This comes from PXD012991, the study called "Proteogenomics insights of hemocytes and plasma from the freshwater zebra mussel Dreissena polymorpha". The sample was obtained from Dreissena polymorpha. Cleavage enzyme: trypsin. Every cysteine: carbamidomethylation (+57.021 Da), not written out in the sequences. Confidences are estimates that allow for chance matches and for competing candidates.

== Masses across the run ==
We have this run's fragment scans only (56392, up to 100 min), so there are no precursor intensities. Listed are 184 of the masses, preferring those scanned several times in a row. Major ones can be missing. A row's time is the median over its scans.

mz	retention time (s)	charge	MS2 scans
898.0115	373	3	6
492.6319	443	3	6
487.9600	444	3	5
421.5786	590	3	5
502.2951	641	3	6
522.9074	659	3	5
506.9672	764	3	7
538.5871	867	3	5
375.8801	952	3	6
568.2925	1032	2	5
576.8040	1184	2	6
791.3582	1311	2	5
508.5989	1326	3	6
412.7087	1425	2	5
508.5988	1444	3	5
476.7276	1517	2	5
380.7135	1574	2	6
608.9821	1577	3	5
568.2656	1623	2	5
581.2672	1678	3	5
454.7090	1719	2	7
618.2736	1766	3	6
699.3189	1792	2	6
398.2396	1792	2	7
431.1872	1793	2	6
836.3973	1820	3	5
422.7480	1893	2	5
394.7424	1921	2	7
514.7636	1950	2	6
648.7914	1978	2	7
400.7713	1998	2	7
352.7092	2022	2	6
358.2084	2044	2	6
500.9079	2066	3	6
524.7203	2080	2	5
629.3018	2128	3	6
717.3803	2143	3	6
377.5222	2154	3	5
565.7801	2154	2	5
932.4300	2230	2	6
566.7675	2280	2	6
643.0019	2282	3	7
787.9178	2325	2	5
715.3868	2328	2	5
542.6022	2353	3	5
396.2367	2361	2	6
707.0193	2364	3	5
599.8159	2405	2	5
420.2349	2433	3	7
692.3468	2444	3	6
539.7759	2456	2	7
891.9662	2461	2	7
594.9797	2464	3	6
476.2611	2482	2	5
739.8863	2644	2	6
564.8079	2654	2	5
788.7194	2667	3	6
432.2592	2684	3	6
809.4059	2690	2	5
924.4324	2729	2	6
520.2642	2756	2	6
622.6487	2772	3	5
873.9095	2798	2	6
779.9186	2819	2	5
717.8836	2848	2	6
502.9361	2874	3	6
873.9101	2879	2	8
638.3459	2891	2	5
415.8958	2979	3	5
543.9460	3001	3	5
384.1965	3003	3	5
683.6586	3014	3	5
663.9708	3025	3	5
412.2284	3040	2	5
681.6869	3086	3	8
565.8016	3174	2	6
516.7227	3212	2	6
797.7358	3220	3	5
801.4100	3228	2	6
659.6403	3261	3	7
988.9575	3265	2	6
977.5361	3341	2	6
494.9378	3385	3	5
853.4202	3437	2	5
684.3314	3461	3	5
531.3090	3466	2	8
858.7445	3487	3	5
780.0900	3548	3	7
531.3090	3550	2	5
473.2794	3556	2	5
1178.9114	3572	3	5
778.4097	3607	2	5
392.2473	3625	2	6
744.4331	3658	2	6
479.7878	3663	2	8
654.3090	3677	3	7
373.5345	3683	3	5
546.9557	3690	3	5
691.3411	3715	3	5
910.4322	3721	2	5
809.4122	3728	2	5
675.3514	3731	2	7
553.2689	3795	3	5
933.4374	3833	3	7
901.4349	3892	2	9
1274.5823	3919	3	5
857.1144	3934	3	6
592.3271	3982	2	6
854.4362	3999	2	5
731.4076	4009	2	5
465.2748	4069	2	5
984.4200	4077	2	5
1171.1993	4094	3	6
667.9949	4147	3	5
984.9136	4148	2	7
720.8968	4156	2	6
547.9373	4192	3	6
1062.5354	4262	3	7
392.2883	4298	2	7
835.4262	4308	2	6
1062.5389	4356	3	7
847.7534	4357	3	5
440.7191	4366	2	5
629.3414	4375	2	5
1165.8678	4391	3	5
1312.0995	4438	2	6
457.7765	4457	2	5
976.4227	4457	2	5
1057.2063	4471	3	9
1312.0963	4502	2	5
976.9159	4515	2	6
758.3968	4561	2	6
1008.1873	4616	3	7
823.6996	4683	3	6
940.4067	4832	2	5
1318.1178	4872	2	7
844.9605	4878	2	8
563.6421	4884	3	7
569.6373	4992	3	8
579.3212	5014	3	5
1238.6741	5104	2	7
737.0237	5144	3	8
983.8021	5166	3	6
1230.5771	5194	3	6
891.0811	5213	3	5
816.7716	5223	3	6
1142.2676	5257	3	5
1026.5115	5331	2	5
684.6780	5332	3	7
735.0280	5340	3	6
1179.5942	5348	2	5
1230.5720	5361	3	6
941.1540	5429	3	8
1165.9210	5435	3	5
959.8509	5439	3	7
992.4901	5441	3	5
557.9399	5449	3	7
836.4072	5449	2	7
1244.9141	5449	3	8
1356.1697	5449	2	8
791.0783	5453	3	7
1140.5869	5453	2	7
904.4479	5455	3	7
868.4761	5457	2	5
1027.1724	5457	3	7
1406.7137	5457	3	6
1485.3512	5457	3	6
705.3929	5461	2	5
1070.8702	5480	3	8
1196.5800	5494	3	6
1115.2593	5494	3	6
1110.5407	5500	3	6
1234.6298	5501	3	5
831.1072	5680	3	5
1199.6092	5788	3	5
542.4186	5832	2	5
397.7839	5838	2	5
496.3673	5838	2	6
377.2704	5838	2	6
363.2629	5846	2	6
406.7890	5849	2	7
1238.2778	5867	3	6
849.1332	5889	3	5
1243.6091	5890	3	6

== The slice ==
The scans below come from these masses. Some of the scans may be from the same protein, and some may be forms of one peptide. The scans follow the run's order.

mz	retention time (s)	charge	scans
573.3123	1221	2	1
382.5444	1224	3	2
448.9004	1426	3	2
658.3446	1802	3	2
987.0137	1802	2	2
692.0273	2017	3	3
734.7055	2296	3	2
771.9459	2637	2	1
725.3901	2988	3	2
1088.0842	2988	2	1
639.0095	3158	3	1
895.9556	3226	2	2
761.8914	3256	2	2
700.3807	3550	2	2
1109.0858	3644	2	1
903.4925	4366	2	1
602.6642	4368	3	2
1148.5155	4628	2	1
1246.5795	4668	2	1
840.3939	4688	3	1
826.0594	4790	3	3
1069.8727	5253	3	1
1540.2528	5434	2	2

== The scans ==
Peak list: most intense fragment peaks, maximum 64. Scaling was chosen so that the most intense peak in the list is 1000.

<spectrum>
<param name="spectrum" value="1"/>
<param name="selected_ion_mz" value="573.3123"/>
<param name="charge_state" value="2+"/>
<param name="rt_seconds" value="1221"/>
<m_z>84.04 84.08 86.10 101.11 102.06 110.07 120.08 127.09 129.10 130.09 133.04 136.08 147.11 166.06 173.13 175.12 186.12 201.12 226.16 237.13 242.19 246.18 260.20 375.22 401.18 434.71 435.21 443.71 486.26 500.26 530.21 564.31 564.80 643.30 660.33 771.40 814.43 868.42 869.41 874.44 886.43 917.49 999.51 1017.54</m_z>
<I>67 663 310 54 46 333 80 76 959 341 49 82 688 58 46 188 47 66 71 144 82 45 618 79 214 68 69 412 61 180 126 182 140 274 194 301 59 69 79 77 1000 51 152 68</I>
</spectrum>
Leading candidate: REDELKDLK, probability 99%
From: Myosin motor domain-containing protein (DPMN_026642, A0A9D4RDQ0)
Fragment assignments: {"84.04": "imm(E-H2O)", "84.08": "imm(K-NH3)", "86.10": "imm(L/I)", "101.11": "imm(K)", "102.06": "imm(E)", "129.10": "y1-H2O", "130.09": "y1-NH3", "147.11": "y1", "242.19": "y2-H2O", "260.20": "y2", "375.22": "y3", "401.18": "b3", "434.71": "b7-H2O^2+", "435.21": "b7-NH3^2+", "443.71": "b7^2+", "500.26": "b8^2+", "530.21": "b4", "564.31": "precursor-H2O^2+", "564.80": "precursor-NH3^2+", "643.30": "b5", "771.40": "b6", "868.42": "b7-H2O", "869.41": "b7-NH3", "886.43": "b7", "999.51": "b8"}

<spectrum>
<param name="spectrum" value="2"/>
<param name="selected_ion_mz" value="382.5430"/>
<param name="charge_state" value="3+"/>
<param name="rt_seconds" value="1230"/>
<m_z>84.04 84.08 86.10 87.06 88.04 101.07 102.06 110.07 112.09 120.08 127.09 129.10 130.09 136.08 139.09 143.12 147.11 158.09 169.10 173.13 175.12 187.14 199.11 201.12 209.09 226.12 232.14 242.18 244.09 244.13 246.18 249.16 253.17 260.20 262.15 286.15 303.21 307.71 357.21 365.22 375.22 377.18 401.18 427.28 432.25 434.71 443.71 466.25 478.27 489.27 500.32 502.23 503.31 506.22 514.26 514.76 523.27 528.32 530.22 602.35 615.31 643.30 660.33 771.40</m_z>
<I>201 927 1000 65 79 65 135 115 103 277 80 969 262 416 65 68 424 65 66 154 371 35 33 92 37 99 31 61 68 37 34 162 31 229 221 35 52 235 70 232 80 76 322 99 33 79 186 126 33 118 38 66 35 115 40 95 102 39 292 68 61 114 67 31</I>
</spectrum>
Same neutral mass as scan 1, at another charge and at about the same time. The peaks in common include that scan's b3, b4, b5, b6, b7^2+, y1, y2 and y3.
Leading candidate: REDELKDLK, probability 99%
From: Myosin motor domain-containing protein (DPMN_026642, A0A9D4RDQ0)
Fragment assignments: {"84.04": "imm(E-H2O)", "84.08": "imm(K-NH3)", "86.10": "imm(L/I)", "88.04": "imm(D)", "102.06": "imm(E)", "112.09": "imm(R-NH3)", "129.10": "y1-H2O", "130.09": "y1-NH3", "147.11": "y1", "242.18": "y2-H2O", "260.20": "y2", "286.15": "b2", "357.21": "y3-H2O", "375.22": "y3", "401.18": "b3", "434.71": "b7-H2O^2+", "443.71": "b7^2+", "502.23": "a4", "503.31": "y4", "530.22": "b4", "615.31": "a5", "643.30": "b5", "771.40": "b6"}

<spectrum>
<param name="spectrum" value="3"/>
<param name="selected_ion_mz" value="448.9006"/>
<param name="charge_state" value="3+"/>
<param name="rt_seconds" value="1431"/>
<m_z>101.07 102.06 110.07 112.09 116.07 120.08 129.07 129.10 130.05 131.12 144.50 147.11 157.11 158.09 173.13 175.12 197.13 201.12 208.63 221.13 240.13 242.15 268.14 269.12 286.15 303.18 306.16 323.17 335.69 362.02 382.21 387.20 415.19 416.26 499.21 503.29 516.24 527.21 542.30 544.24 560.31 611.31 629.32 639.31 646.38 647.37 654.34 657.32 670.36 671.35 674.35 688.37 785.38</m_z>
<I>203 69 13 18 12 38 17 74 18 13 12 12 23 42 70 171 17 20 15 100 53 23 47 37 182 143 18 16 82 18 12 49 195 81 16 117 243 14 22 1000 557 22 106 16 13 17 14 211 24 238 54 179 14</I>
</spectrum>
Leading candidate: REEEIQGSLQR, probability 99%
From: Myosin motor domain-containing protein (DPMN_026642, A0A9D4RDQ0)
Fragment assignments: {"101.07": "imm(Q)", "102.06": "imm(E)", "112.09": "imm(R-NH3)", "157.11": "y1-H2O", "158.09": "y1-NH3", "173.13": "SL-CO internal", "175.12": "y1", "201.12": "SL internal", "208.63": "y3^2+", "242.15": "IQ internal", "268.14": "b2-H2O", "269.12": "b2-NH3", "286.15": "b2", "303.18": "y2", "335.69": "y6-H2O^2+", "387.20": "a3", "415.19": "b3", "416.26": "y3", "503.29": "y4", "516.24": "a4", "527.21": "b4-NH3", "542.30": "y5-H2O", "544.24": "b4", "560.31": "y5", "629.32": "a5", "639.31": "b5-H2O", "657.32": "b5", "670.36": "y6-H2O", "671.35": "y6-NH3", "688.37": "y6", "785.38": "b6"}

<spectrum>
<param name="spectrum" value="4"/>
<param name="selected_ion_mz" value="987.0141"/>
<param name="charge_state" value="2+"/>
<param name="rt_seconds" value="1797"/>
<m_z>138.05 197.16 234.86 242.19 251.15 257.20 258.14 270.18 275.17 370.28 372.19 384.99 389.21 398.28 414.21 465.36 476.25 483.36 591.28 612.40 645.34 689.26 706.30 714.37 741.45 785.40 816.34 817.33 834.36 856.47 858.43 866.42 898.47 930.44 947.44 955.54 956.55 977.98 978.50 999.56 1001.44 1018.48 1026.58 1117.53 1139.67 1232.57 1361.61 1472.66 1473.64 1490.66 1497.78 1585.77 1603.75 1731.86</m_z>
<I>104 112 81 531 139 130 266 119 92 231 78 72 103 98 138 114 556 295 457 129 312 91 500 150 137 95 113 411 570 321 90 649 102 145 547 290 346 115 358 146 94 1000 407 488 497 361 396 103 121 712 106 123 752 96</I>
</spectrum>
Leading candidate: IKKLEEDVAIQDDSNQK, probability 99%
From: Myosin motor domain-containing protein (DPMN_026642, A0A9D4RDQ0)
Fragment assignments: {"242.19": "b2", "257.20": "KK internal", "258.14": "y2-NH3", "275.17": "y2", "370.28": "b3", "372.19": "y3-NH3", "389.21": "y3", "465.36": "b4-H2O", "476.25": "y4", "483.36": "b4", "591.28": "y5", "612.40": "b5", "689.26": "y6-NH3", "706.30": "y6", "741.45": "b6", "816.34": "y7-H2O", "817.33": "y7-NH3", "834.36": "y7", "856.47": "b7", "866.42": "y15^2+", "947.44": "y8", "955.54": "b8", "956.55": "b8 M+1", "978.50": "precursor-NH3^2+", "1001.44": "y9-NH3", "1018.48": "y9", "1026.58": "b9", "1117.53": "y10", "1139.67": "b10", "1232.57": "y11", "1361.61": "y12", "1472.66": "y13-H2O", "1473.64": "y13-NH3", "1490.66": "y13", "1497.78": "b13", "1603.75": "y14", "1731.86": "y15"}

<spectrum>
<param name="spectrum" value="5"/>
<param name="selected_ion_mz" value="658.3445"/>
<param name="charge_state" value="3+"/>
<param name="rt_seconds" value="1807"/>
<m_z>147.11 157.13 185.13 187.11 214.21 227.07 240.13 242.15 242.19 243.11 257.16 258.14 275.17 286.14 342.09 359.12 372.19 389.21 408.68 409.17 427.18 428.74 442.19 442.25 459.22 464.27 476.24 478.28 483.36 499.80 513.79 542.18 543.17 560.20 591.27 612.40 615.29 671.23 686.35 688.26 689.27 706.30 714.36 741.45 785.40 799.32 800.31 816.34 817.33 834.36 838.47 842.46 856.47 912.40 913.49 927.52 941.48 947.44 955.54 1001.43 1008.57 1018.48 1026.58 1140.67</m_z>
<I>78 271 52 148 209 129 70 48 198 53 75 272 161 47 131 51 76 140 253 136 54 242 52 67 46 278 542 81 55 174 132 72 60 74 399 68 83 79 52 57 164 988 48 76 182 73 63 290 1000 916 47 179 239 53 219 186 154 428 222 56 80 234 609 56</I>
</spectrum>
Same neutral mass as scan 4, at another charge and at about the same time. Shared peaks include scan 4's y2, y3, y4, y5, y6, y7, y8 and y9.
Leading candidate: IKKLEEDVAIQDDSNQK, probability 99%
From: Myosin motor domain-containing protein (DPMN_026642, A0A9D4RDQ0)
Fragment assignments: {"147.11": "y1", "157.13": "AI-CO internal", "185.13": "AI internal", "242.15": "IQ internal", "242.19": "b2", "243.11": "NQ internal", "257.16": "y2-H2O", "258.14": "y2-NH3", "275.17": "y2", "286.14": "DVA internal", "359.12": "QDD internal", "372.19": "y3-NH3", "389.21": "y3", "408.68": "y7-H2O^2+", "409.17": "y7-NH3^2+", "428.74": "b7^2+", "459.22": "y4-NH3", "476.24": "y4", "478.28": "b8^2+", "483.36": "b4", "513.79": "b9^2+", "591.27": "y5", "612.40": "b5", "689.27": "y6-NH3", "706.30": "y6", "741.45": "b6", "816.34": "y7-H2O", "817.33": "y7-NH3", "834.36": "y7", "838.47": "b7-H2O", "856.47": "b7", "947.44": "y8", "955.54": "b8", "1008.57": "b9-H2O", "1018.48": "y9", "1026.58": "b9"}

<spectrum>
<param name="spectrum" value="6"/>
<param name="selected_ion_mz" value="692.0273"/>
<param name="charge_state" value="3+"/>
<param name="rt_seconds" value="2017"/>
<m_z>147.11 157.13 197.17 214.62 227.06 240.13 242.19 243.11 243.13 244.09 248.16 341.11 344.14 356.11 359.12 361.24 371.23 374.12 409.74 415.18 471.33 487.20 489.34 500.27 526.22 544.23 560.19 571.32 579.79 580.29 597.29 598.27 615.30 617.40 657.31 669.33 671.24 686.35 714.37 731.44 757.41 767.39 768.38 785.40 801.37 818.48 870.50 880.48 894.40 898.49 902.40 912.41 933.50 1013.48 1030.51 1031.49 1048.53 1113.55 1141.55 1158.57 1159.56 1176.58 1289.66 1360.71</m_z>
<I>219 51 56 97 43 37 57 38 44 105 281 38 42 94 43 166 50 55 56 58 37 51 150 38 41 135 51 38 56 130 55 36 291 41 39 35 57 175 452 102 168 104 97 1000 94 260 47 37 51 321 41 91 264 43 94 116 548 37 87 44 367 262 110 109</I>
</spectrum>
Leading candidate: KLEEDVAIQDDSNQKLTK, probability 99%
From: Myosin motor domain-containing protein (DPMN_026642, A0A9D4RDQ0)
Fragment assignments: {"147.11": "y1", "242.19": "b2", "243.11": "NQ internal", "243.13": "LE internal", "244.09": "QD internal", "248.16": "y2", "344.14": "EDV internal", "356.11": "EED-H2O internal", "359.12": "QDD internal", "361.24": "y3", "371.23": "b3", "374.12": "EED internal", "409.74": "y7^2+", "415.18": "EDVA internal", "471.33": "y4-H2O", "487.20": "LEED internal", "489.34": "y4", "500.27": "b4", "579.79": "y10-H2O^2+", "580.29": "y10-NH3^2+", "597.29": "b5-H2O", "598.27": "b5-NH3", "615.30": "b5", "617.40": "y5", "686.35": "precursor-NH3^3+", "714.37": "b6", "731.44": "y6", "757.41": "a7", "767.39": "b7-H2O", "768.38": "b7-NH3", "785.40": "b7", "818.48": "y7", "880.48": "b8-H2O", "898.49": "b8", "933.50": "y8", "1030.51": "y9-H2O", "1031.49": "y9-NH3", "1048.53": "y9", "1158.57": "y10-H2O", "1159.56": "y10-NH3", "1176.58": "y10", "1289.66": "y11", "1360.71": "y12"}

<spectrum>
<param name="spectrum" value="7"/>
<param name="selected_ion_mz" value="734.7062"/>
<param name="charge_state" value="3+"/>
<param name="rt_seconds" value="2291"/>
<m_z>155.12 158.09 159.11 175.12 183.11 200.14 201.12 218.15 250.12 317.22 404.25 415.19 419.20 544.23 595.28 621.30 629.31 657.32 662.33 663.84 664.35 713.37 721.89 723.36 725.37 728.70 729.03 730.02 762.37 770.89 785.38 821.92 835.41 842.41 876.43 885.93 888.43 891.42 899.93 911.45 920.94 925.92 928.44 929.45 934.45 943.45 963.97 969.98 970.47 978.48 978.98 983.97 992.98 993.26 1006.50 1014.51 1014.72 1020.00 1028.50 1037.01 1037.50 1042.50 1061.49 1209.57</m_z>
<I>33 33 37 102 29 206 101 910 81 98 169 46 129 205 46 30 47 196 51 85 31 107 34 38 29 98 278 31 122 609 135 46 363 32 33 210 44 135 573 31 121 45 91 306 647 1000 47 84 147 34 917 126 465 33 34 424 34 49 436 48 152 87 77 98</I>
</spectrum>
Relative to scan 3, this peptide measures about 857.42 Da heavier. The peaks in common include that scan's b3, b4, b5 and b6.
Leading candidate: REEEIQGSLQRVDEESVAK, probability 99%
From: Myosin motor domain-containing protein (DPMN_026642, A0A9D4RDQ0)
Fragment assignments: {"159.11": "y3^2+", "200.14": "y2-H2O", "201.12": "y2-NH3", "218.15": "y2", "317.22": "y3", "404.25": "y4", "415.19": "b3", "544.23": "b4", "657.32": "b5", "662.33": "y6", "663.84": "b11^2+", "713.37": "b12^2+", "728.70": "precursor-H2O^3+", "729.03": "precursor-NH3^3+", "762.37": "b13-NH3^2+", "770.89": "b13^2+", "785.38": "b6", "835.41": "b14^2+", "876.43": "y8", "891.42": "b15-NH3^2+", "899.93": "b15^2+", "934.45": "b16-H2O^2+", "943.45": "b16^2+", "983.97": "b17-H2O^2+", "992.98": "b17^2+", "1020.00": "b18-NH3^2+", "1028.50": "b18^2+", "1042.50": "b9"}

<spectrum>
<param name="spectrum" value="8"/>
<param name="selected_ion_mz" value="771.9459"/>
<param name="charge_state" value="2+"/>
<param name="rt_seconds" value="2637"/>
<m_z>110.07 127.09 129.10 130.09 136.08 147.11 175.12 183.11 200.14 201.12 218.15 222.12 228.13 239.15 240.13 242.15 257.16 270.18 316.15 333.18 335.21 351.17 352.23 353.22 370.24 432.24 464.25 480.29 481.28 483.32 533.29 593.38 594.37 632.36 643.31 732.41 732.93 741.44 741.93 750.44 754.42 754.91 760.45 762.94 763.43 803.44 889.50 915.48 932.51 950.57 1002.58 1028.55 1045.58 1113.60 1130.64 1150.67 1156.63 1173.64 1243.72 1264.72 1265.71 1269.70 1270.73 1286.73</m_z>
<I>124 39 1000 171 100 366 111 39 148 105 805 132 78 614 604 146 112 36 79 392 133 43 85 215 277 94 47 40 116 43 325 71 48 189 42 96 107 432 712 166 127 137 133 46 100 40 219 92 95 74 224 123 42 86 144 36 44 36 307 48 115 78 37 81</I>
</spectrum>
Leading candidate: QKLQLEK(carb)VTVDAK, probability 65%
From: Myosin motor domain-containing protein (DPMN_026642, A0A9D4RDQ0), if the peptide is right
Fragment assignments: {"129.10": "y1-H2O", "130.09": "y1-NH3", "147.11": "y1", "200.14": "y2-H2O", "201.12": "y2-NH3", "218.15": "y2", "239.15": "b2-H2O", "240.13": "b2-NH3", "242.15": "LQ internal", "257.16": "b2", "316.15": "y3-NH3", "333.18": "y3", "352.23": "b3-H2O", "353.22": "b3-NH3", "370.24": "b3", "432.24": "y4", "480.29": "b4-H2O", "481.28": "b4-NH3", "533.29": "y5", "593.38": "b5-H2O", "594.37": "b5-NH3", "632.36": "y6", "762.94": "precursor-H2O^2+", "763.43": "precursor-NH3^2+", "915.48": "y8-NH3", "932.51": "y8", "1028.55": "y9-NH3", "1045.58": "y9", "1156.63": "y10-NH3", "1173.64": "y10", "1269.70": "y11-NH3", "1286.73": "y11"}

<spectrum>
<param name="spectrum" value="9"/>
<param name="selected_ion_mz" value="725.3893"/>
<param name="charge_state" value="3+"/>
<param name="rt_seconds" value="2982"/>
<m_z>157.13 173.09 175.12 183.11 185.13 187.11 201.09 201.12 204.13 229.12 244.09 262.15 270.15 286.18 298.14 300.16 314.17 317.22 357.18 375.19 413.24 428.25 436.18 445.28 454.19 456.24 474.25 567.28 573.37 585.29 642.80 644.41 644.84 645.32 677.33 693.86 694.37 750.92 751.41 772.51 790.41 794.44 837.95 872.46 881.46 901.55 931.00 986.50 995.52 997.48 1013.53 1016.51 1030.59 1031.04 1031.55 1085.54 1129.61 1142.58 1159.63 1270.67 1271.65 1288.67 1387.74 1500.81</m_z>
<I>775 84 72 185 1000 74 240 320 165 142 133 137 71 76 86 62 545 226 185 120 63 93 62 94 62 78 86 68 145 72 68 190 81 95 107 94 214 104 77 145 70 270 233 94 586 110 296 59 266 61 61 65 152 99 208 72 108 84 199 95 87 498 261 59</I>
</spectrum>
Leading candidate: LAEVSSSLVEEEEKAKQLGK, probability 99%
From: Myosin motor domain-containing protein (DPMN_026642, A0A9D4RDQ0)
Fragment assignments: {"157.13": "a2", "173.09": "AE-CO internal", "183.11": "SL-H2O internal", "185.13": "b2", "187.11": "y2-NH3", "201.09": "AE internal", "201.12": "SL internal", "204.13": "y2", "229.12": "EV internal", "286.18": "a3", "300.16": "AEV internal", "314.17": "b3", "317.22": "y3", "375.19": "SSSL internal", "413.24": "b4", "428.25": "y4-NH3", "445.28": "y4", "573.37": "y5", "644.41": "y6", "644.84": "y11^2+", "694.37": "y12^2+", "750.92": "y13^2+", "772.51": "y7", "794.44": "y14^2+", "837.95": "y15^2+", "872.46": "y16-H2O^2+", "881.46": "y16^2+", "901.55": "y8", "931.00": "y17^2+", "986.50": "y18-H2O^2+", "995.52": "y18^2+", "1030.59": "y9", "1031.04": "y19^2+", "1159.63": "y10", "1270.67": "y11-H2O", "1271.65": "y11-NH3", "1288.67": "y11", "1387.74": "y12"}

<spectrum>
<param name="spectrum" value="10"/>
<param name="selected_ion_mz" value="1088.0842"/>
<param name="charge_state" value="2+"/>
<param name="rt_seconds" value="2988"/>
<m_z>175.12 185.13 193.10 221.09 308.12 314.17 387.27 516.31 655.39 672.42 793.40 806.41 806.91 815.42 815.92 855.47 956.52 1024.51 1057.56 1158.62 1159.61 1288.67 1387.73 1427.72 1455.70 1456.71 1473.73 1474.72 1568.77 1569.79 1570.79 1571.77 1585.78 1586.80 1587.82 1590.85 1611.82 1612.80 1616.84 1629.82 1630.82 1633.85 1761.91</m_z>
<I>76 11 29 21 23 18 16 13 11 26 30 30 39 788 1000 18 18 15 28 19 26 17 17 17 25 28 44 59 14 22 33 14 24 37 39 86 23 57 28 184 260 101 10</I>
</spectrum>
Leading candidate: LAEVSSSLVEEEEKAKQLGK selected as M+1, probability 90%
From: Myosin motor domain-containing protein (DPMN_026642, A0A9D4RDQ0)
Fragment assignments: {"185.13": "b2", "314.17": "b3", "1159.61": "y10", "1288.67": "y11", "1387.73": "y12", "1761.91": "y16"}

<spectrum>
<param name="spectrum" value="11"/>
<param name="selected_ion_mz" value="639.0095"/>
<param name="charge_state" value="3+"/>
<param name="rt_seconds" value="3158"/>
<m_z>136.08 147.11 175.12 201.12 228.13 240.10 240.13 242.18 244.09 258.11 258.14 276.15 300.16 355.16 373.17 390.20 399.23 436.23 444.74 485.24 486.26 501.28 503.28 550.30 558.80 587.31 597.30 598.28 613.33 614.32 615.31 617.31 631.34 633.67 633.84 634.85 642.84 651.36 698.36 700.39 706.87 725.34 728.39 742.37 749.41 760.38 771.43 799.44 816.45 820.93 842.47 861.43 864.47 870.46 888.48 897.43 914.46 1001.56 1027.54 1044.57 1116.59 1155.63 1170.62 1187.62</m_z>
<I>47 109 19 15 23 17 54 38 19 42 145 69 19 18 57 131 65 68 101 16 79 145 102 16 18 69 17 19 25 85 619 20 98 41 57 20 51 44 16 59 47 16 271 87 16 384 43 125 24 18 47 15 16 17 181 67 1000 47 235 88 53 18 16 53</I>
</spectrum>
Leading candidate: RLESEIADLKEQLNEK, probability 99%
From: Myosin motor domain-containing protein (DPMN_026642, A0A9D4RDQ0)
Fragment assignments: {"147.11": "y1", "228.13": "LN internal", "240.10": "EQ-H2O internal", "242.18": "LK internal", "244.09": "NE internal", "258.11": "EQ internal", "258.14": "y2-H2O", "276.15": "y2", "300.16": "IAD internal", "373.17": "y3-NH3", "390.20": "y3", "399.23": "b3", "436.23": "y7-NH3^2+", "444.74": "y7^2+", "486.26": "b4", "501.28": "y8^2+", "503.28": "y4", "558.80": "y9^2+", "587.31": "a5", "597.30": "b5-H2O", "598.28": "b5-NH3", "613.33": "y5-H2O", "614.32": "y5-NH3", "615.31": "b5", "631.34": "y5", "633.84": "b11-H2O^2+", "642.84": "b11^2+", "698.36": "b12-NH3^2+", "700.39": "a6", "706.87": "b12^2+", "728.39": "b6", "742.37": "y6-H2O", "760.38": "y6", "771.43": "a7", "799.44": "b7", "870.46": "y7-H2O", "888.48": "y7", "897.43": "b8-NH3", "914.46": "b8", "1001.56": "y8", "1027.54": "b9", "1116.59": "y9", "1155.63": "b10", "1187.62": "y10"}

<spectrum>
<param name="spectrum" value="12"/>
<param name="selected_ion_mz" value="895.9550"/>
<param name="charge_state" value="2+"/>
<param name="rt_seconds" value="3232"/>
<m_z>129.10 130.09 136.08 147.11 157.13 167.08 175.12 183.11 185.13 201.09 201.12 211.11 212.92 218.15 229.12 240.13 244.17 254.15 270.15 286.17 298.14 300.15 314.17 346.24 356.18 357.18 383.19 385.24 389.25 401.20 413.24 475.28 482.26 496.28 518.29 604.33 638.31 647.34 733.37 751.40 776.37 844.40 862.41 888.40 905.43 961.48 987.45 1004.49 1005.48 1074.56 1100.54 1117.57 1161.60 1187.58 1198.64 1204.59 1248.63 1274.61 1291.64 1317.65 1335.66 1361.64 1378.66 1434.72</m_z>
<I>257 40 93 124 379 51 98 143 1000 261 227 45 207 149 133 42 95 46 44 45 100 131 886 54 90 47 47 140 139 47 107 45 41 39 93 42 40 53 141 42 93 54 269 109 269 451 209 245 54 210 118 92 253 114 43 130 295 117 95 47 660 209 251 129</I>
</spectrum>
Against scan 9, the neutral mass is about 383.25 Da lighter. Shared peaks include that scan's b2, b3 and b4. Shifted by that mass: that scan's y7 to 389.25 (y3 here), y8 to 518.29 (y4 here), y9 to 647.34 (y5 here), y10 to 776.37 (y6 here), y11 to 905.43 (y7 here).
Leading candidate: LAEVSSSLVEEEEK(carb)AK, probability 60%
From: Myosin motor domain-containing protein (DPMN_026642, A0A9D4RDQ0), if the peptide is right
Fragment assignments: {"129.10": "y1-H2O", "130.09": "y1-NH3", "147.11": "y1", "157.13": "a2", "185.13": "b2", "201.09": "AE internal", "201.12": "y2-NH3", "211.11": "EV-H2O internal", "218.15": "y2", "229.12": "EV internal", "286.17": "a3", "300.15": "AEV internal", "314.17": "b3", "385.24": "a4", "389.25": "y3", "413.24": "b4", "482.26": "b5-H2O", "518.29": "y4", "647.34": "y5", "776.37": "y6", "888.40": "y7-NH3", "905.43": "y7", "987.45": "y8-NH3", "1004.49": "y8", "1100.54": "y9-NH3", "1117.57": "y9", "1187.58": "y10-NH3", "1204.59": "y10", "1274.61": "y11-NH3", "1291.64": "y11", "1361.64": "y12-NH3", "1378.66": "y12"}

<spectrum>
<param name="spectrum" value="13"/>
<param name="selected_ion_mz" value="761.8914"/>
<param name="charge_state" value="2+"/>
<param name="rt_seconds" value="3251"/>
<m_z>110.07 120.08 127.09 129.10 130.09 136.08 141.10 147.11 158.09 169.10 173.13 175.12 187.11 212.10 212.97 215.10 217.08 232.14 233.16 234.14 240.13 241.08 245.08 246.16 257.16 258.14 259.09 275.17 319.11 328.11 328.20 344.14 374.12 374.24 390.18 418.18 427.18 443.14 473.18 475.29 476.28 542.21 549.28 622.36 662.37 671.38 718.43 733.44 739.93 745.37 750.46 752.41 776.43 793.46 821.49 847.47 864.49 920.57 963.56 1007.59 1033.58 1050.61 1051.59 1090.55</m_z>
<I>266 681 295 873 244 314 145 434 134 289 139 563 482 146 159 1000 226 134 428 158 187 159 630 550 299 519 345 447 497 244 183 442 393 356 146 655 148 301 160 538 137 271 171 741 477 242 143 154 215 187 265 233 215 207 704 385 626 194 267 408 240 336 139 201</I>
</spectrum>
Leading candidate: VDEESVAK(carb)FTVQK, probability 90%
From: Myosin motor domain-containing protein (DPMN_026642, A0A9D4RDQ0)
Fragment assignments: {"120.08": "imm(F)", "129.10": "y1-H2O", "130.09": "y1-NH3", "147.11": "y1", "187.11": "a2", "215.10": "b2", "217.08": "ES internal", "241.08": "EE-H2O internal", "245.08": "DE internal", "257.16": "y2-H2O", "258.14": "y2-NH3", "259.09": "EE internal", "275.17": "y2", "344.14": "b3", "374.12": "DEE internal", "374.24": "y3", "473.18": "b4", "475.29": "y4", "542.21": "b5-H2O", "622.36": "y5", "776.43": "y6-NH3", "793.46": "y6", "847.47": "y7-NH3", "864.49": "y7", "963.56": "y8"}

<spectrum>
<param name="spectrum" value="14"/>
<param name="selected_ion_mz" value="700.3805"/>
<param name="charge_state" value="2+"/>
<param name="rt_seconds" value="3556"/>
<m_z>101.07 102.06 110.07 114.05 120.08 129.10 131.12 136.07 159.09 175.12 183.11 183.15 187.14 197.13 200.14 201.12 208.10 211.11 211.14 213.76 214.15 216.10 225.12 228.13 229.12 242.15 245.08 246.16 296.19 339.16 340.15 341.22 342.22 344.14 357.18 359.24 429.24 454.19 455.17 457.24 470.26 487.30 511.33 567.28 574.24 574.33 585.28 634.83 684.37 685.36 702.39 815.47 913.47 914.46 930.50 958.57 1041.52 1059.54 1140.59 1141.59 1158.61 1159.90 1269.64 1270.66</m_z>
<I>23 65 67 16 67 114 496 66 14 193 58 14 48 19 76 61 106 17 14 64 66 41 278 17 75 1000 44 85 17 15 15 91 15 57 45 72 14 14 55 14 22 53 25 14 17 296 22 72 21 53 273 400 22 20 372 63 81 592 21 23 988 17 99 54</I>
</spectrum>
Leading candidate: LQVEDLQSQLAR, probability 99%
From: Myosin motor domain-containing protein (DPMN_026642, A0A9D4RDQ0)
Fragment assignments: {"101.07": "imm(Q)", "102.06": "imm(E)", "175.12": "y1", "200.14": "QV-CO internal", "201.12": "VE-CO internal", "211.11": "VE-H2O internal", "214.15": "a2", "216.10": "QS internal", "225.12": "b2-NH3", "228.13": "QV internal", "229.12": "VE internal", "242.15": "b2", "245.08": "ED internal", "246.16": "y2", "339.16": "QVE-H2O internal", "341.22": "b3", "342.22": "y3-NH3", "344.14": "VED internal", "357.18": "QVE internal", "359.24": "y3", "457.24": "y8-NH3^2+", "470.26": "b4", "487.30": "y4", "567.28": "b5-H2O", "574.33": "y5", "585.28": "b5", "634.83": "y11-H2O^2+", "684.37": "y6-H2O", "685.36": "y6-NH3", "702.39": "y6", "815.47": "y7", "913.47": "b8", "930.50": "y8", "1041.52": "b9", "1059.54": "y9", "1140.59": "y10-H2O", "1141.59": "y10-NH3", "1158.61": "y10", "1269.64": "y11-NH3"}

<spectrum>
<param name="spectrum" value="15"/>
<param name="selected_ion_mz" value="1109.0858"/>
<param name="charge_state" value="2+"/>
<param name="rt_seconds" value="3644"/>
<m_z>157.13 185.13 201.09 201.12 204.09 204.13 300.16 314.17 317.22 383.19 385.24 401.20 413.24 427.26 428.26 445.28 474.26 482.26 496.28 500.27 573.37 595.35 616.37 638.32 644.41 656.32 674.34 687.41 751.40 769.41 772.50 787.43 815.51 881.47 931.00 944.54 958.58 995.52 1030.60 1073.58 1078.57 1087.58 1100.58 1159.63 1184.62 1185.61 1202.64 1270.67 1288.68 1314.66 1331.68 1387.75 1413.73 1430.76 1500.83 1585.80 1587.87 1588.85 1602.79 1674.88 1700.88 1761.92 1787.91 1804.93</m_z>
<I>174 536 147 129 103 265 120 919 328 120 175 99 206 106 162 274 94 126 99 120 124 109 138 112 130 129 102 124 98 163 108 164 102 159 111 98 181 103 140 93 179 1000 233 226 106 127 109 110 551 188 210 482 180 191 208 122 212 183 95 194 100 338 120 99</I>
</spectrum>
Relative to scan 9, this peptide measures about 43.01 Da heavier. Shared peaks include that scan's b2, b3, b4, y2, y3, y4, y5 and y6. Moved by the same mass: that scan's y7 to 815.51, y9 to 1073.58, y10 to 1202.64, y11 to 1331.68, y12 to 1430.76.
Leading candidate: LAEVSSSLVEEEEK(carb)AKQLGK, probability 55%; alternatively LAEVSSSLVEEEEKAK(carb)QLGK, probability 35%
From: Myosin motor domain-containing protein (DPMN_026642, A0A9D4RDQ0)
Fragment assignments (top candidate): {"157.13": "a2", "185.13": "b2", "201.09": "AE internal", "201.12": "SL internal", "204.13": "y2", "300.16": "AEV internal", "314.17": "b3", "317.22": "y3", "385.24": "a4", "413.24": "b4", "427.26": "y4-H2O", "428.26": "y4-NH3", "445.28": "y4", "482.26": "b5-H2O", "500.27": "b5", "573.37": "y5", "644.41": "y6", "656.32": "b7-H2O", "674.34": "b7", "769.41": "b8-H2O", "787.43": "b8", "815.51": "y7", "1073.58": "y9", "1100.58": "precursor-NH3^2+", "1184.62": "y10-H2O", "1185.61": "y10-NH3", "1202.64": "y10", "1314.66": "y11-NH3", "1331.68": "y11", "1413.73": "y12-NH3", "1430.76": "y12", "1700.88": "y15-NH3", "1787.91": "y16-NH3", "1804.93": "y16"}

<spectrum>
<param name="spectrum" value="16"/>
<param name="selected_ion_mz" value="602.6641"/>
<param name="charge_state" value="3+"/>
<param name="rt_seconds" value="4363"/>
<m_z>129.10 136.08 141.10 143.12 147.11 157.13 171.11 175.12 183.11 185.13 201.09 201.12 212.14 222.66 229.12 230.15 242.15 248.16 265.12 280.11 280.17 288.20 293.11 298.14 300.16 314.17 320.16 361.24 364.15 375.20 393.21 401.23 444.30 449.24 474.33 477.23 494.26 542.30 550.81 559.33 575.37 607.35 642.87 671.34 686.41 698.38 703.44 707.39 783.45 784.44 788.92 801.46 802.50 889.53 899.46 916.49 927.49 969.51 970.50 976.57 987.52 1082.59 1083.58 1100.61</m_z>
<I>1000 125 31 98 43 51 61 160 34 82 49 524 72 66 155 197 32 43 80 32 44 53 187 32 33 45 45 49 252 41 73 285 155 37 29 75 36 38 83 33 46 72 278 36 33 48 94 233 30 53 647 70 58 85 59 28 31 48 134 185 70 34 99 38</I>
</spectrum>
Leading candidate: TKYEAIIADLEDRLR, probability 99%
From: Myosin motor domain-containing protein (DPMN_026642, A0A9D4RDQ0)
Fragment assignments: {"136.08": "imm(Y)", "157.13": "AI-CO internal", "175.12": "y1", "185.13": "AI internal", "201.09": "EA internal", "212.14": "b2-H2O", "222.66": "y3^2+", "230.15": "b2", "265.12": "YE-CO internal", "280.17": "y4^2+", "288.20": "y2", "293.11": "YE internal", "300.16": "IAD internal", "314.17": "EAI internal", "364.15": "YEA internal", "375.20": "b3-H2O", "393.21": "b3", "401.23": "y6^2+", "444.30": "y3", "477.23": "YEAI internal", "494.26": "y8^2+", "542.30": "y4-NH3", "550.81": "y9^2+", "559.33": "y4", "607.35": "y10^2+", "642.87": "y11^2+", "671.34": "y5-NH3", "698.38": "y12-H2O^2+", "707.39": "y12^2+", "783.45": "y6-H2O", "784.44": "y6-NH3", "788.92": "y13^2+", "801.46": "y6", "899.46": "y7-NH3", "916.49": "y7", "969.51": "y8-H2O", "970.50": "y8-NH3", "987.52": "y8", "1082.59": "y9-H2O", "1083.58": "y9-NH3", "1100.61": "y9"}
Looks chimeric with: DLSSVQTLLTK, 2+, precursor 602.84. Ions: y1 147.11, b2 229.12, y2 248.16, y3 361.24, y4 474.33, y5 575.37, y6 703.44, y7 802.50, y8 889.53, y9 976.57

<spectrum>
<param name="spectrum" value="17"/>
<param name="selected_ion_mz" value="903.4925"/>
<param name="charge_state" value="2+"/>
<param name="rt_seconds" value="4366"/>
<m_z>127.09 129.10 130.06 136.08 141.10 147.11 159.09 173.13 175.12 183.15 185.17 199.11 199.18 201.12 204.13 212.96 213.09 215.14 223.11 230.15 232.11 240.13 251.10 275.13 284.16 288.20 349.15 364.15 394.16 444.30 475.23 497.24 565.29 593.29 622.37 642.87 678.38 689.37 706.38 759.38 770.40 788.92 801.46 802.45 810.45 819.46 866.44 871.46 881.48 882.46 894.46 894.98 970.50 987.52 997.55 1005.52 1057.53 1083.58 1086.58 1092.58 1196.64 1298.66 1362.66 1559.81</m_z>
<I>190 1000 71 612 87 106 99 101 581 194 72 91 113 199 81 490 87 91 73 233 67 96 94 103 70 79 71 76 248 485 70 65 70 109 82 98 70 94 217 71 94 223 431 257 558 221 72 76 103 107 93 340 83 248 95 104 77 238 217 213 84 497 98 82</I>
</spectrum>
The same neutral mass as scan 16, in a different charge state and at about the same time. Recurring here: scan 16's b2, y1, y2, y3, y6, y8, y11^2+ and y13^2+.
Leading candidate: TKYEAIIADLEDRLR, probability 99%
From: Myosin motor domain-containing protein (DPMN_026642, A0A9D4RDQ0)
Fragment assignments: {"136.08": "imm(Y)", "175.12": "y1", "230.15": "b2", "288.20": "y2", "364.15": "YEA internal", "444.30": "y3", "565.29": "a5", "593.29": "b5", "642.87": "y11^2+", "678.38": "a6", "706.38": "b6", "788.92": "y13^2+", "801.46": "y6", "819.46": "b7", "894.98": "precursor-NH3^2+", "970.50": "y8-NH3", "987.52": "y8", "1005.52": "b9", "1083.58": "y9-NH3", "1196.64": "y10-NH3", "1362.66": "b12", "1559.81": "y13-NH3"}

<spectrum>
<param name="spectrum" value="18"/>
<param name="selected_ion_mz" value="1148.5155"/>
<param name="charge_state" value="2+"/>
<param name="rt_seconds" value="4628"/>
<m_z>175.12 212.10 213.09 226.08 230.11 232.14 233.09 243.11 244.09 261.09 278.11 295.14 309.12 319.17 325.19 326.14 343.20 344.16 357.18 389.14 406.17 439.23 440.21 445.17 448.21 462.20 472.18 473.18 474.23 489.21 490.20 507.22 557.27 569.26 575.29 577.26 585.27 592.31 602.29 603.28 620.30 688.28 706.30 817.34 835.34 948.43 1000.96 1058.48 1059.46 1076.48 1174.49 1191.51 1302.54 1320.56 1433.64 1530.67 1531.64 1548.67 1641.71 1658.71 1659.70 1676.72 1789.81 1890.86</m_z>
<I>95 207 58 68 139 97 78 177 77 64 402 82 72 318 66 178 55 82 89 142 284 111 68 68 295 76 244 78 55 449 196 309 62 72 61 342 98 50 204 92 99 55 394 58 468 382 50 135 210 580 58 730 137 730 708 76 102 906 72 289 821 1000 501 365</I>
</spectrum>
Leading candidate: YNQTIQDLEDQLEEEESGR, probability 99%
From: Myosin motor domain-containing protein (DPMN_026642, A0A9D4RDQ0)
Fragment assignments: {"175.12": "y1", "212.10": "QT-H2O internal", "230.11": "QT internal", "232.14": "y2", "243.11": "NQ internal", "244.09": "QD internal", "261.09": "b2-NH3", "278.11": "b2", "319.17": "y3", "326.14": "NQT-H2O internal", "344.16": "NQT internal", "357.18": "IQD internal", "389.14": "b3-NH3", "406.17": "b3", "448.21": "y4", "489.21": "b4-H2O", "490.20": "b4-NH3", "507.22": "b4", "577.26": "y5", "592.31": "a5", "602.29": "b5-H2O", "603.28": "b5-NH3", "620.30": "b5", "706.30": "y6", "817.34": "y7-H2O", "835.34": "y7", "948.43": "y8", "1000.96": "y17-H2O^2+", "1058.48": "y9-H2O", "1059.46": "y9-NH3", "1076.48": "y9", "1174.49": "y10-NH3", "1191.51": "y10", "1302.54": "y11-H2O", "1320.56": "y11", "1433.64": "y12", "1530.67": "y13-H2O", "1531.64": "y13-NH3", "1548.67": "y13", "1658.71": "y14-H2O", "1659.70": "y14-NH3", "1676.72": "y14", "1789.81": "y15", "1890.86": "y16"}

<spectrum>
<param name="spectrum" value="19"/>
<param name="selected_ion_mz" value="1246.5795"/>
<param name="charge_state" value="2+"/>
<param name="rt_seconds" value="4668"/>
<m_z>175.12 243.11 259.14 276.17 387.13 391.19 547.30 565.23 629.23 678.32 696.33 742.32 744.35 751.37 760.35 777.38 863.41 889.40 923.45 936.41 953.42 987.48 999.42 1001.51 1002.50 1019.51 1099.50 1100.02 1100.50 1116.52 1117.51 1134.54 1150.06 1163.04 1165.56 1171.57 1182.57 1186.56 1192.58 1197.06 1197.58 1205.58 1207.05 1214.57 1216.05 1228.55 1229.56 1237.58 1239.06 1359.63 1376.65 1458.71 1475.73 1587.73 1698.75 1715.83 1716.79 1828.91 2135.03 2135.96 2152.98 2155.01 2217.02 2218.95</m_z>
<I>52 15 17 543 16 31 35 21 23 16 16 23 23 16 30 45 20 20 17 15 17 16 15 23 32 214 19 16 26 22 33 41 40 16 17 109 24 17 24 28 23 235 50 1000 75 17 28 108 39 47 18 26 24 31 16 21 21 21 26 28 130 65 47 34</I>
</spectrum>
Leading candidate: EM(ox)QNQLQEVLEDLETERDTR, probability 99%
From: Myosin motor domain-containing protein (DPMN_026642, A0A9D4RDQ0)
Fragment assignments: {"175.12": "y1", "243.11": "QN internal", "259.14": "y2-NH3", "276.17": "y2", "387.13": "b3-H2O", "391.19": "y3", "547.30": "y4", "629.23": "b5-H2O", "696.33": "b6-CH4SO", "742.32": "b6-H2O", "760.35": "y6-NH3", "777.38": "y6", "889.40": "y7-NH3", "923.45": "y15^2+", "987.48": "y16^2+", "999.42": "b8-H2O", "1001.51": "y8-H2O", "1002.50": "y8-NH3", "1019.51": "y8", "1100.02": "b18-H2O^2+", "1100.50": "b18-NH3^2+", "1116.52": "b9", "1117.51": "y9-NH3", "1134.54": "y9", "1229.56": "b10", "1237.58": "precursor-H2O^2+", "1359.63": "y11-NH3", "1376.65": "y11", "1458.71": "y12-NH3", "1475.73": "y12", "1587.73": "y13-NH3", "1698.75": "b14-NH3", "1715.83": "y14-NH3", "1828.91": "y15-NH3", "2217.02": "b18"}

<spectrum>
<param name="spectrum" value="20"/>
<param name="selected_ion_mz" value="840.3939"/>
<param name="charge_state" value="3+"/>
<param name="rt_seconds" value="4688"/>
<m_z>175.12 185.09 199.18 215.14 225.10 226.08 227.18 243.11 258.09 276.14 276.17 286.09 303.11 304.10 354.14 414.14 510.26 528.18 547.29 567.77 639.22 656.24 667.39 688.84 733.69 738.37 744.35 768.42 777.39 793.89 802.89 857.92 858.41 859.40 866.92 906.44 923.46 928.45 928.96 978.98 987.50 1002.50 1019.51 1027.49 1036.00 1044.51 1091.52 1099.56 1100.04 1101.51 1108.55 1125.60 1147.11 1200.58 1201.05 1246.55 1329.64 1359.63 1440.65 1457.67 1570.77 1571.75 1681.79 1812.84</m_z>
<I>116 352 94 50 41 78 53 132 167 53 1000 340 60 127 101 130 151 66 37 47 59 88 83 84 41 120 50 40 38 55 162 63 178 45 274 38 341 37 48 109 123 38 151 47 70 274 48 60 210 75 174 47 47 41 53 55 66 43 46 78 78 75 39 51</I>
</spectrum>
Compared with scan 19, the neutral mass is about 27.02 Da heavier. The peaks in common include scan 19's y1, y2, y4, y6, y8, y15^2+ and y16^2+.
Leading candidate: (carb)-EMQNQLQEVLEDLETERDTR, probability 65%
From: Myosin motor domain-containing protein (DPMN_026642, A0A9D4RDQ0), if the peptide is right
Fragment assignments: {"175.12": "y1", "243.11": "QN internal", "276.17": "y2", "286.09": "b2-H2O", "304.10": "b2", "414.14": "b3-H2O", "510.26": "y8^2+", "528.18": "b4-H2O", "547.29": "y4", "567.77": "y9^2+", "656.24": "b5-H2O", "688.84": "y11^2+", "738.37": "y12^2+", "777.39": "y6", "793.89": "y13-H2O^2+", "802.89": "y13^2+", "857.92": "y14-H2O^2+", "858.41": "y14-NH3^2+", "866.92": "y14^2+", "906.44": "y7", "923.46": "y15^2+", "978.98": "y16-NH3^2+", "987.50": "y16^2+", "1002.50": "y8-NH3", "1019.51": "y8", "1036.00": "y17-NH3^2+", "1044.51": "y17^2+", "1100.04": "y18-NH3^2+", "1108.55": "y18^2+", "1246.55": "y10-NH3", "1359.63": "y11-NH3"}

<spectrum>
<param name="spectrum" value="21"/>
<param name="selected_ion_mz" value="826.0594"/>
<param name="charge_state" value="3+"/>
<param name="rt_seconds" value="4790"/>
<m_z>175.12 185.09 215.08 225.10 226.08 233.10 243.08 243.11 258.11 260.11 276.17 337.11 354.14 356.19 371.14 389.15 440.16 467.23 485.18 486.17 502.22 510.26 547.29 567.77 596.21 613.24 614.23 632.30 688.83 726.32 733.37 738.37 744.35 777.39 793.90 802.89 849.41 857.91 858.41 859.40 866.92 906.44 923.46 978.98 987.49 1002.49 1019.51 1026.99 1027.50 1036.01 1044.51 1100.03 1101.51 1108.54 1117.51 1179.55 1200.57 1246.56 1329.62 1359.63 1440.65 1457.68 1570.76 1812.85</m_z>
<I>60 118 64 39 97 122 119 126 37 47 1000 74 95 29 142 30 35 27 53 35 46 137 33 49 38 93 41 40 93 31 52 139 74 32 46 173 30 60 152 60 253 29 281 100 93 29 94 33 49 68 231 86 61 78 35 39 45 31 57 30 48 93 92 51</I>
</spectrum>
Against scan 19, this peptide measures about 15.99 Da lighter. Recurring here: that scan's y1, y2, y4, y6, y8, y15^2+ and y16^2+.
Leading candidate: EMQNQLQEVLEDLETERDTR, probability 99%
From: Myosin motor domain-containing protein (DPMN_026642, A0A9D4RDQ0)
Fragment assignments: {"175.12": "y1", "233.10": "a2", "243.08": "b2-H2O", "243.11": "QN internal", "258.11": "QE internal", "260.11": "MQ internal", "276.17": "y2", "356.19": "NQL internal", "371.14": "b3-H2O", "389.15": "b3", "485.18": "b4-H2O", "486.17": "b4-NH3", "510.26": "y8^2+", "547.29": "y4", "567.77": "y9^2+", "613.24": "b5-H2O", "632.30": "y10^2+", "688.83": "y11^2+", "726.32": "b6-H2O", "738.37": "y12^2+", "777.39": "y6", "802.89": "y13^2+", "857.91": "y14-H2O^2+", "858.41": "y14-NH3^2+", "866.92": "y14^2+", "923.46": "y15^2+", "978.98": "y16-NH3^2+", "987.49": "y16^2+", "1002.49": "y8-NH3", "1019.51": "y8", "1044.51": "y17^2+", "1100.03": "y18-NH3^2+", "1108.54": "y18^2+", "1117.51": "y9-NH3", "1246.56": "y10-NH3", "1359.63": "y11-NH3"}

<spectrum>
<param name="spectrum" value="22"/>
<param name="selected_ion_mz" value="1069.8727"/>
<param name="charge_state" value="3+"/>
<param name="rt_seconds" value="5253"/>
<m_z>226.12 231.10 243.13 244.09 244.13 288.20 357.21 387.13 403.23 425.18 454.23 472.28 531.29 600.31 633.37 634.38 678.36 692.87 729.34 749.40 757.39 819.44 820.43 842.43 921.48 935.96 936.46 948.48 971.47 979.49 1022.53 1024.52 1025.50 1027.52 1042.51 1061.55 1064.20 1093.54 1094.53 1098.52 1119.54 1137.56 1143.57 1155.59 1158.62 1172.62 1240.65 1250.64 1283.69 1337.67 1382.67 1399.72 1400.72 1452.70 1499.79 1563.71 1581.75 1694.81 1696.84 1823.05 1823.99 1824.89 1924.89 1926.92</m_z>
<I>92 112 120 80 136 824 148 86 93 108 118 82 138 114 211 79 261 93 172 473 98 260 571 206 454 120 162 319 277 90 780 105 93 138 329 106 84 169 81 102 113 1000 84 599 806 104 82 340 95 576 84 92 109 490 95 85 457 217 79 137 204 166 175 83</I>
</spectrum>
Leading candidate: KDLNEELEALKTELEDSLDTTAAFQDLR, probability 99%
From: Myosin motor domain-containing protein (DPMN_026642, A0A9D4RDQ0)
Fragment assignments: {"226.12": "b2-H2O", "231.10": "TE internal", "243.13": "EL internal", "244.09": "NE internal", "244.13": "b2", "288.20": "y2", "357.21": "b3", "403.23": "y3", "454.23": "b4-NH3", "472.28": "LKTE internal", "531.29": "y4", "600.31": "b5", "678.36": "y5", "692.87": "b12^2+", "729.34": "b6", "749.40": "y6", "757.39": "b13^2+", "820.43": "y7", "842.43": "b7", "921.48": "y8", "935.96": "b16^2+", "936.46": "b16^2+ M+1", "971.47": "b8", "979.49": "b17^2+", "1022.53": "y9", "1027.52": "b18-NH3^2+", "1042.51": "b9", "1064.20": "precursor-NH3^3+", "1093.54": "b19^2+", "1119.54": "y10-H2O", "1137.56": "y10", "1155.59": "b10", "1250.64": "y11", "1283.69": "b11", "1337.67": "y12", "1452.70": "y13", "1581.75": "y14", "1694.81": "y15"}

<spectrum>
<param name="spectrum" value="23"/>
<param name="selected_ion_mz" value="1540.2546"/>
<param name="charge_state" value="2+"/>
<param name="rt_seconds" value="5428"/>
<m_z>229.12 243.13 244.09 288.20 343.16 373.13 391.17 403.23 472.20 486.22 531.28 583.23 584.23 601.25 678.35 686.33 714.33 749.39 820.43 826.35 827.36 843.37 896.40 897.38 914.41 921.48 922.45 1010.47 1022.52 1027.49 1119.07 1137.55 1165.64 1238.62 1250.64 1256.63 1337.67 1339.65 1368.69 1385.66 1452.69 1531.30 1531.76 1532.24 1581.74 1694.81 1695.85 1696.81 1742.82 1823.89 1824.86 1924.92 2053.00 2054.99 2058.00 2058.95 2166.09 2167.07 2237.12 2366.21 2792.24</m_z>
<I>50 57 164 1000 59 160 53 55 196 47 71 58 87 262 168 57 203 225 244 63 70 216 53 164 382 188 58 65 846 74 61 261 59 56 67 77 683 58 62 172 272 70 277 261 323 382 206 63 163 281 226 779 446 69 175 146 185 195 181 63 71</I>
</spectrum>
Compared with scan 22, the neutral mass is about 128.10 Da lighter. The peaks in common include scan 22's y8, y9, y10, y11, y12, y13, y14 and y15. Shifted by that mass: scan 22's b3 to 229.12 (b2 here), b5 to 472.20 (b4 here), b6 to 601.25 (b5 here), b7 to 714.33 (b6 here), b8 to 843.37 (b7 here).
Leading candidate: DLNEELEALKTELEDSLDTTAAFQDLR, probability 99%
From: Myosin motor domain-containing protein (DPMN_026642, A0A9D4RDQ0)
Fragment assignments: {"229.12": "b2", "243.13": "EL internal", "244.09": "NE internal", "288.20": "y2", "343.16": "b3", "373.13": "NEE internal", "403.23": "y3", "472.20": "b4", "531.28": "y4", "583.23": "b5-H2O", "601.25": "b5", "678.35": "y5", "714.33": "b6", "749.39": "y6", "820.43": "y7", "826.35": "b7-NH3", "843.37": "b7", "896.40": "b8-H2O", "897.38": "b8-NH3", "914.41": "b8", "921.48": "y8", "1010.47": "b9-NH3", "1022.52": "y9", "1027.49": "b9", "1119.07": "y20^2+", "1137.55": "y10", "1238.62": "b11-H2O", "1250.64": "y11", "1256.63": "b11", "1337.67": "y12", "1385.66": "b12", "1452.69": "y13", "1531.76": "precursor-NH3^2+", "1581.74": "y14", "1694.81": "y15", "1742.82": "b15", "1823.89": "y16", "1924.92": "y17", "2053.00": "y18", "2058.00": "b18", "2166.09": "y19", "2237.12": "y20", "2366.21": "y21"}

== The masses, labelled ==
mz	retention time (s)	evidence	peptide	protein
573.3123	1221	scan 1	REDELKDLK	Myosin motor domain-containing protein (A0A9D4RDQ0)
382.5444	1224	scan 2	REDELKDLK	Myosin motor domain-containing protein (A0A9D4RDQ0)
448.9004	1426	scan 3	REEEIQGSLQR	Myosin motor domain-containing protein (A0A9D4RDQ0)
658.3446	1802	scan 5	IKKLEEDVAIQDDSNQK	Myosin motor domain-containing protein (A0A9D4RDQ0)
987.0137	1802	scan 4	IKKLEEDVAIQDDSNQK	Myosin motor domain-containing protein (A0A9D4RDQ0)
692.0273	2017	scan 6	KLEEDVAIQDDSNQKLTK	Myosin motor domain-containing protein (A0A9D4RDQ0)
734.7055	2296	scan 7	REEEIQGSLQRVDEESVAK	Myosin motor domain-containing protein (A0A9D4RDQ0)
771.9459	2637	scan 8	QKLQLEK(carb)VTVDAK (uncertain)	Myosin motor domain-containing protein (A0A9D4RDQ0), if the peptide is right
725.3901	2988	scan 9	LAEVSSSLVEEEEKAKQLGK	Myosin motor domain-containing protein (A0A9D4RDQ0)
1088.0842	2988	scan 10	LAEVSSSLVEEEEKAKQLGK selected as M+1	Myosin motor domain-containing protein (A0A9D4RDQ0)
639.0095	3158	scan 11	RLESEIADLKEQLNEK	Myosin motor domain-containing protein (A0A9D4RDQ0)
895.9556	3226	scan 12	LAEVSSSLVEEEEK(carb)AK (uncertain)	Myosin motor domain-containing protein (A0A9D4RDQ0), if the peptide is right
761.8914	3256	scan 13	VDEESVAK(carb)FTVQK	Myosin motor domain-containing protein (A0A9D4RDQ0)
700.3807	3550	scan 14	LQVEDLQSQLAR	Myosin motor domain-containing protein (A0A9D4RDQ0)
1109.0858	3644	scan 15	LAEVSSSLVEEEEK(carb)AKQLGK (site uncertain)	Myosin motor domain-containing protein (A0A9D4RDQ0)
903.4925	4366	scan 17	TKYEAIIADLEDRLR	Myosin motor domain-containing protein (A0A9D4RDQ0)
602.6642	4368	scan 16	TKYEAIIADLEDRLR	Myosin motor domain-containing protein (A0A9D4RDQ0)
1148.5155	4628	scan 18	YNQTIQDLEDQLEEEESGR	Myosin motor domain-containing protein (A0A9D4RDQ0)
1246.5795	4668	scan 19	EM(ox)QNQLQEVLEDLETERDTR	Myosin motor domain-containing protein (A0A9D4RDQ0)
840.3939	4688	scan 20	(carb)-EMQNQLQEVLEDLETERDTR (uncertain)	Myosin motor domain-containing protein (A0A9D4RDQ0), if the peptide is right
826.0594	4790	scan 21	EMQNQLQEVLEDLETERDTR	Myosin motor domain-containing protein (A0A9D4RDQ0)
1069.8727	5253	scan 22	KDLNEELEALKTELEDSLDTTAAFQDLR	Myosin motor domain-containing protein (A0A9D4RDQ0)
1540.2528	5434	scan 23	DLNEELEALKTELEDSLDTTAAFQDLR	Myosin motor domain-containing protein (A0A9D4RDQ0)

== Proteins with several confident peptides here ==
- Scans 1, 2, 3, 4, 5, 6, 7, 9, 10, 11, 13, 14, 15, 16, 17, 18, 19, 21, 22 and 23: 14 peptides of Myosin motor domain-containing protein (DPMN_026642, A0A9D4RDQ0). These scans cover residues 841-859, 873-892, 901-920, 923-937, 952-967, 969-1004, 1008-1027, 1035-1062 and 1065-1073 of its 1856 residues. Scans 8, 12 and 20 may belong here too.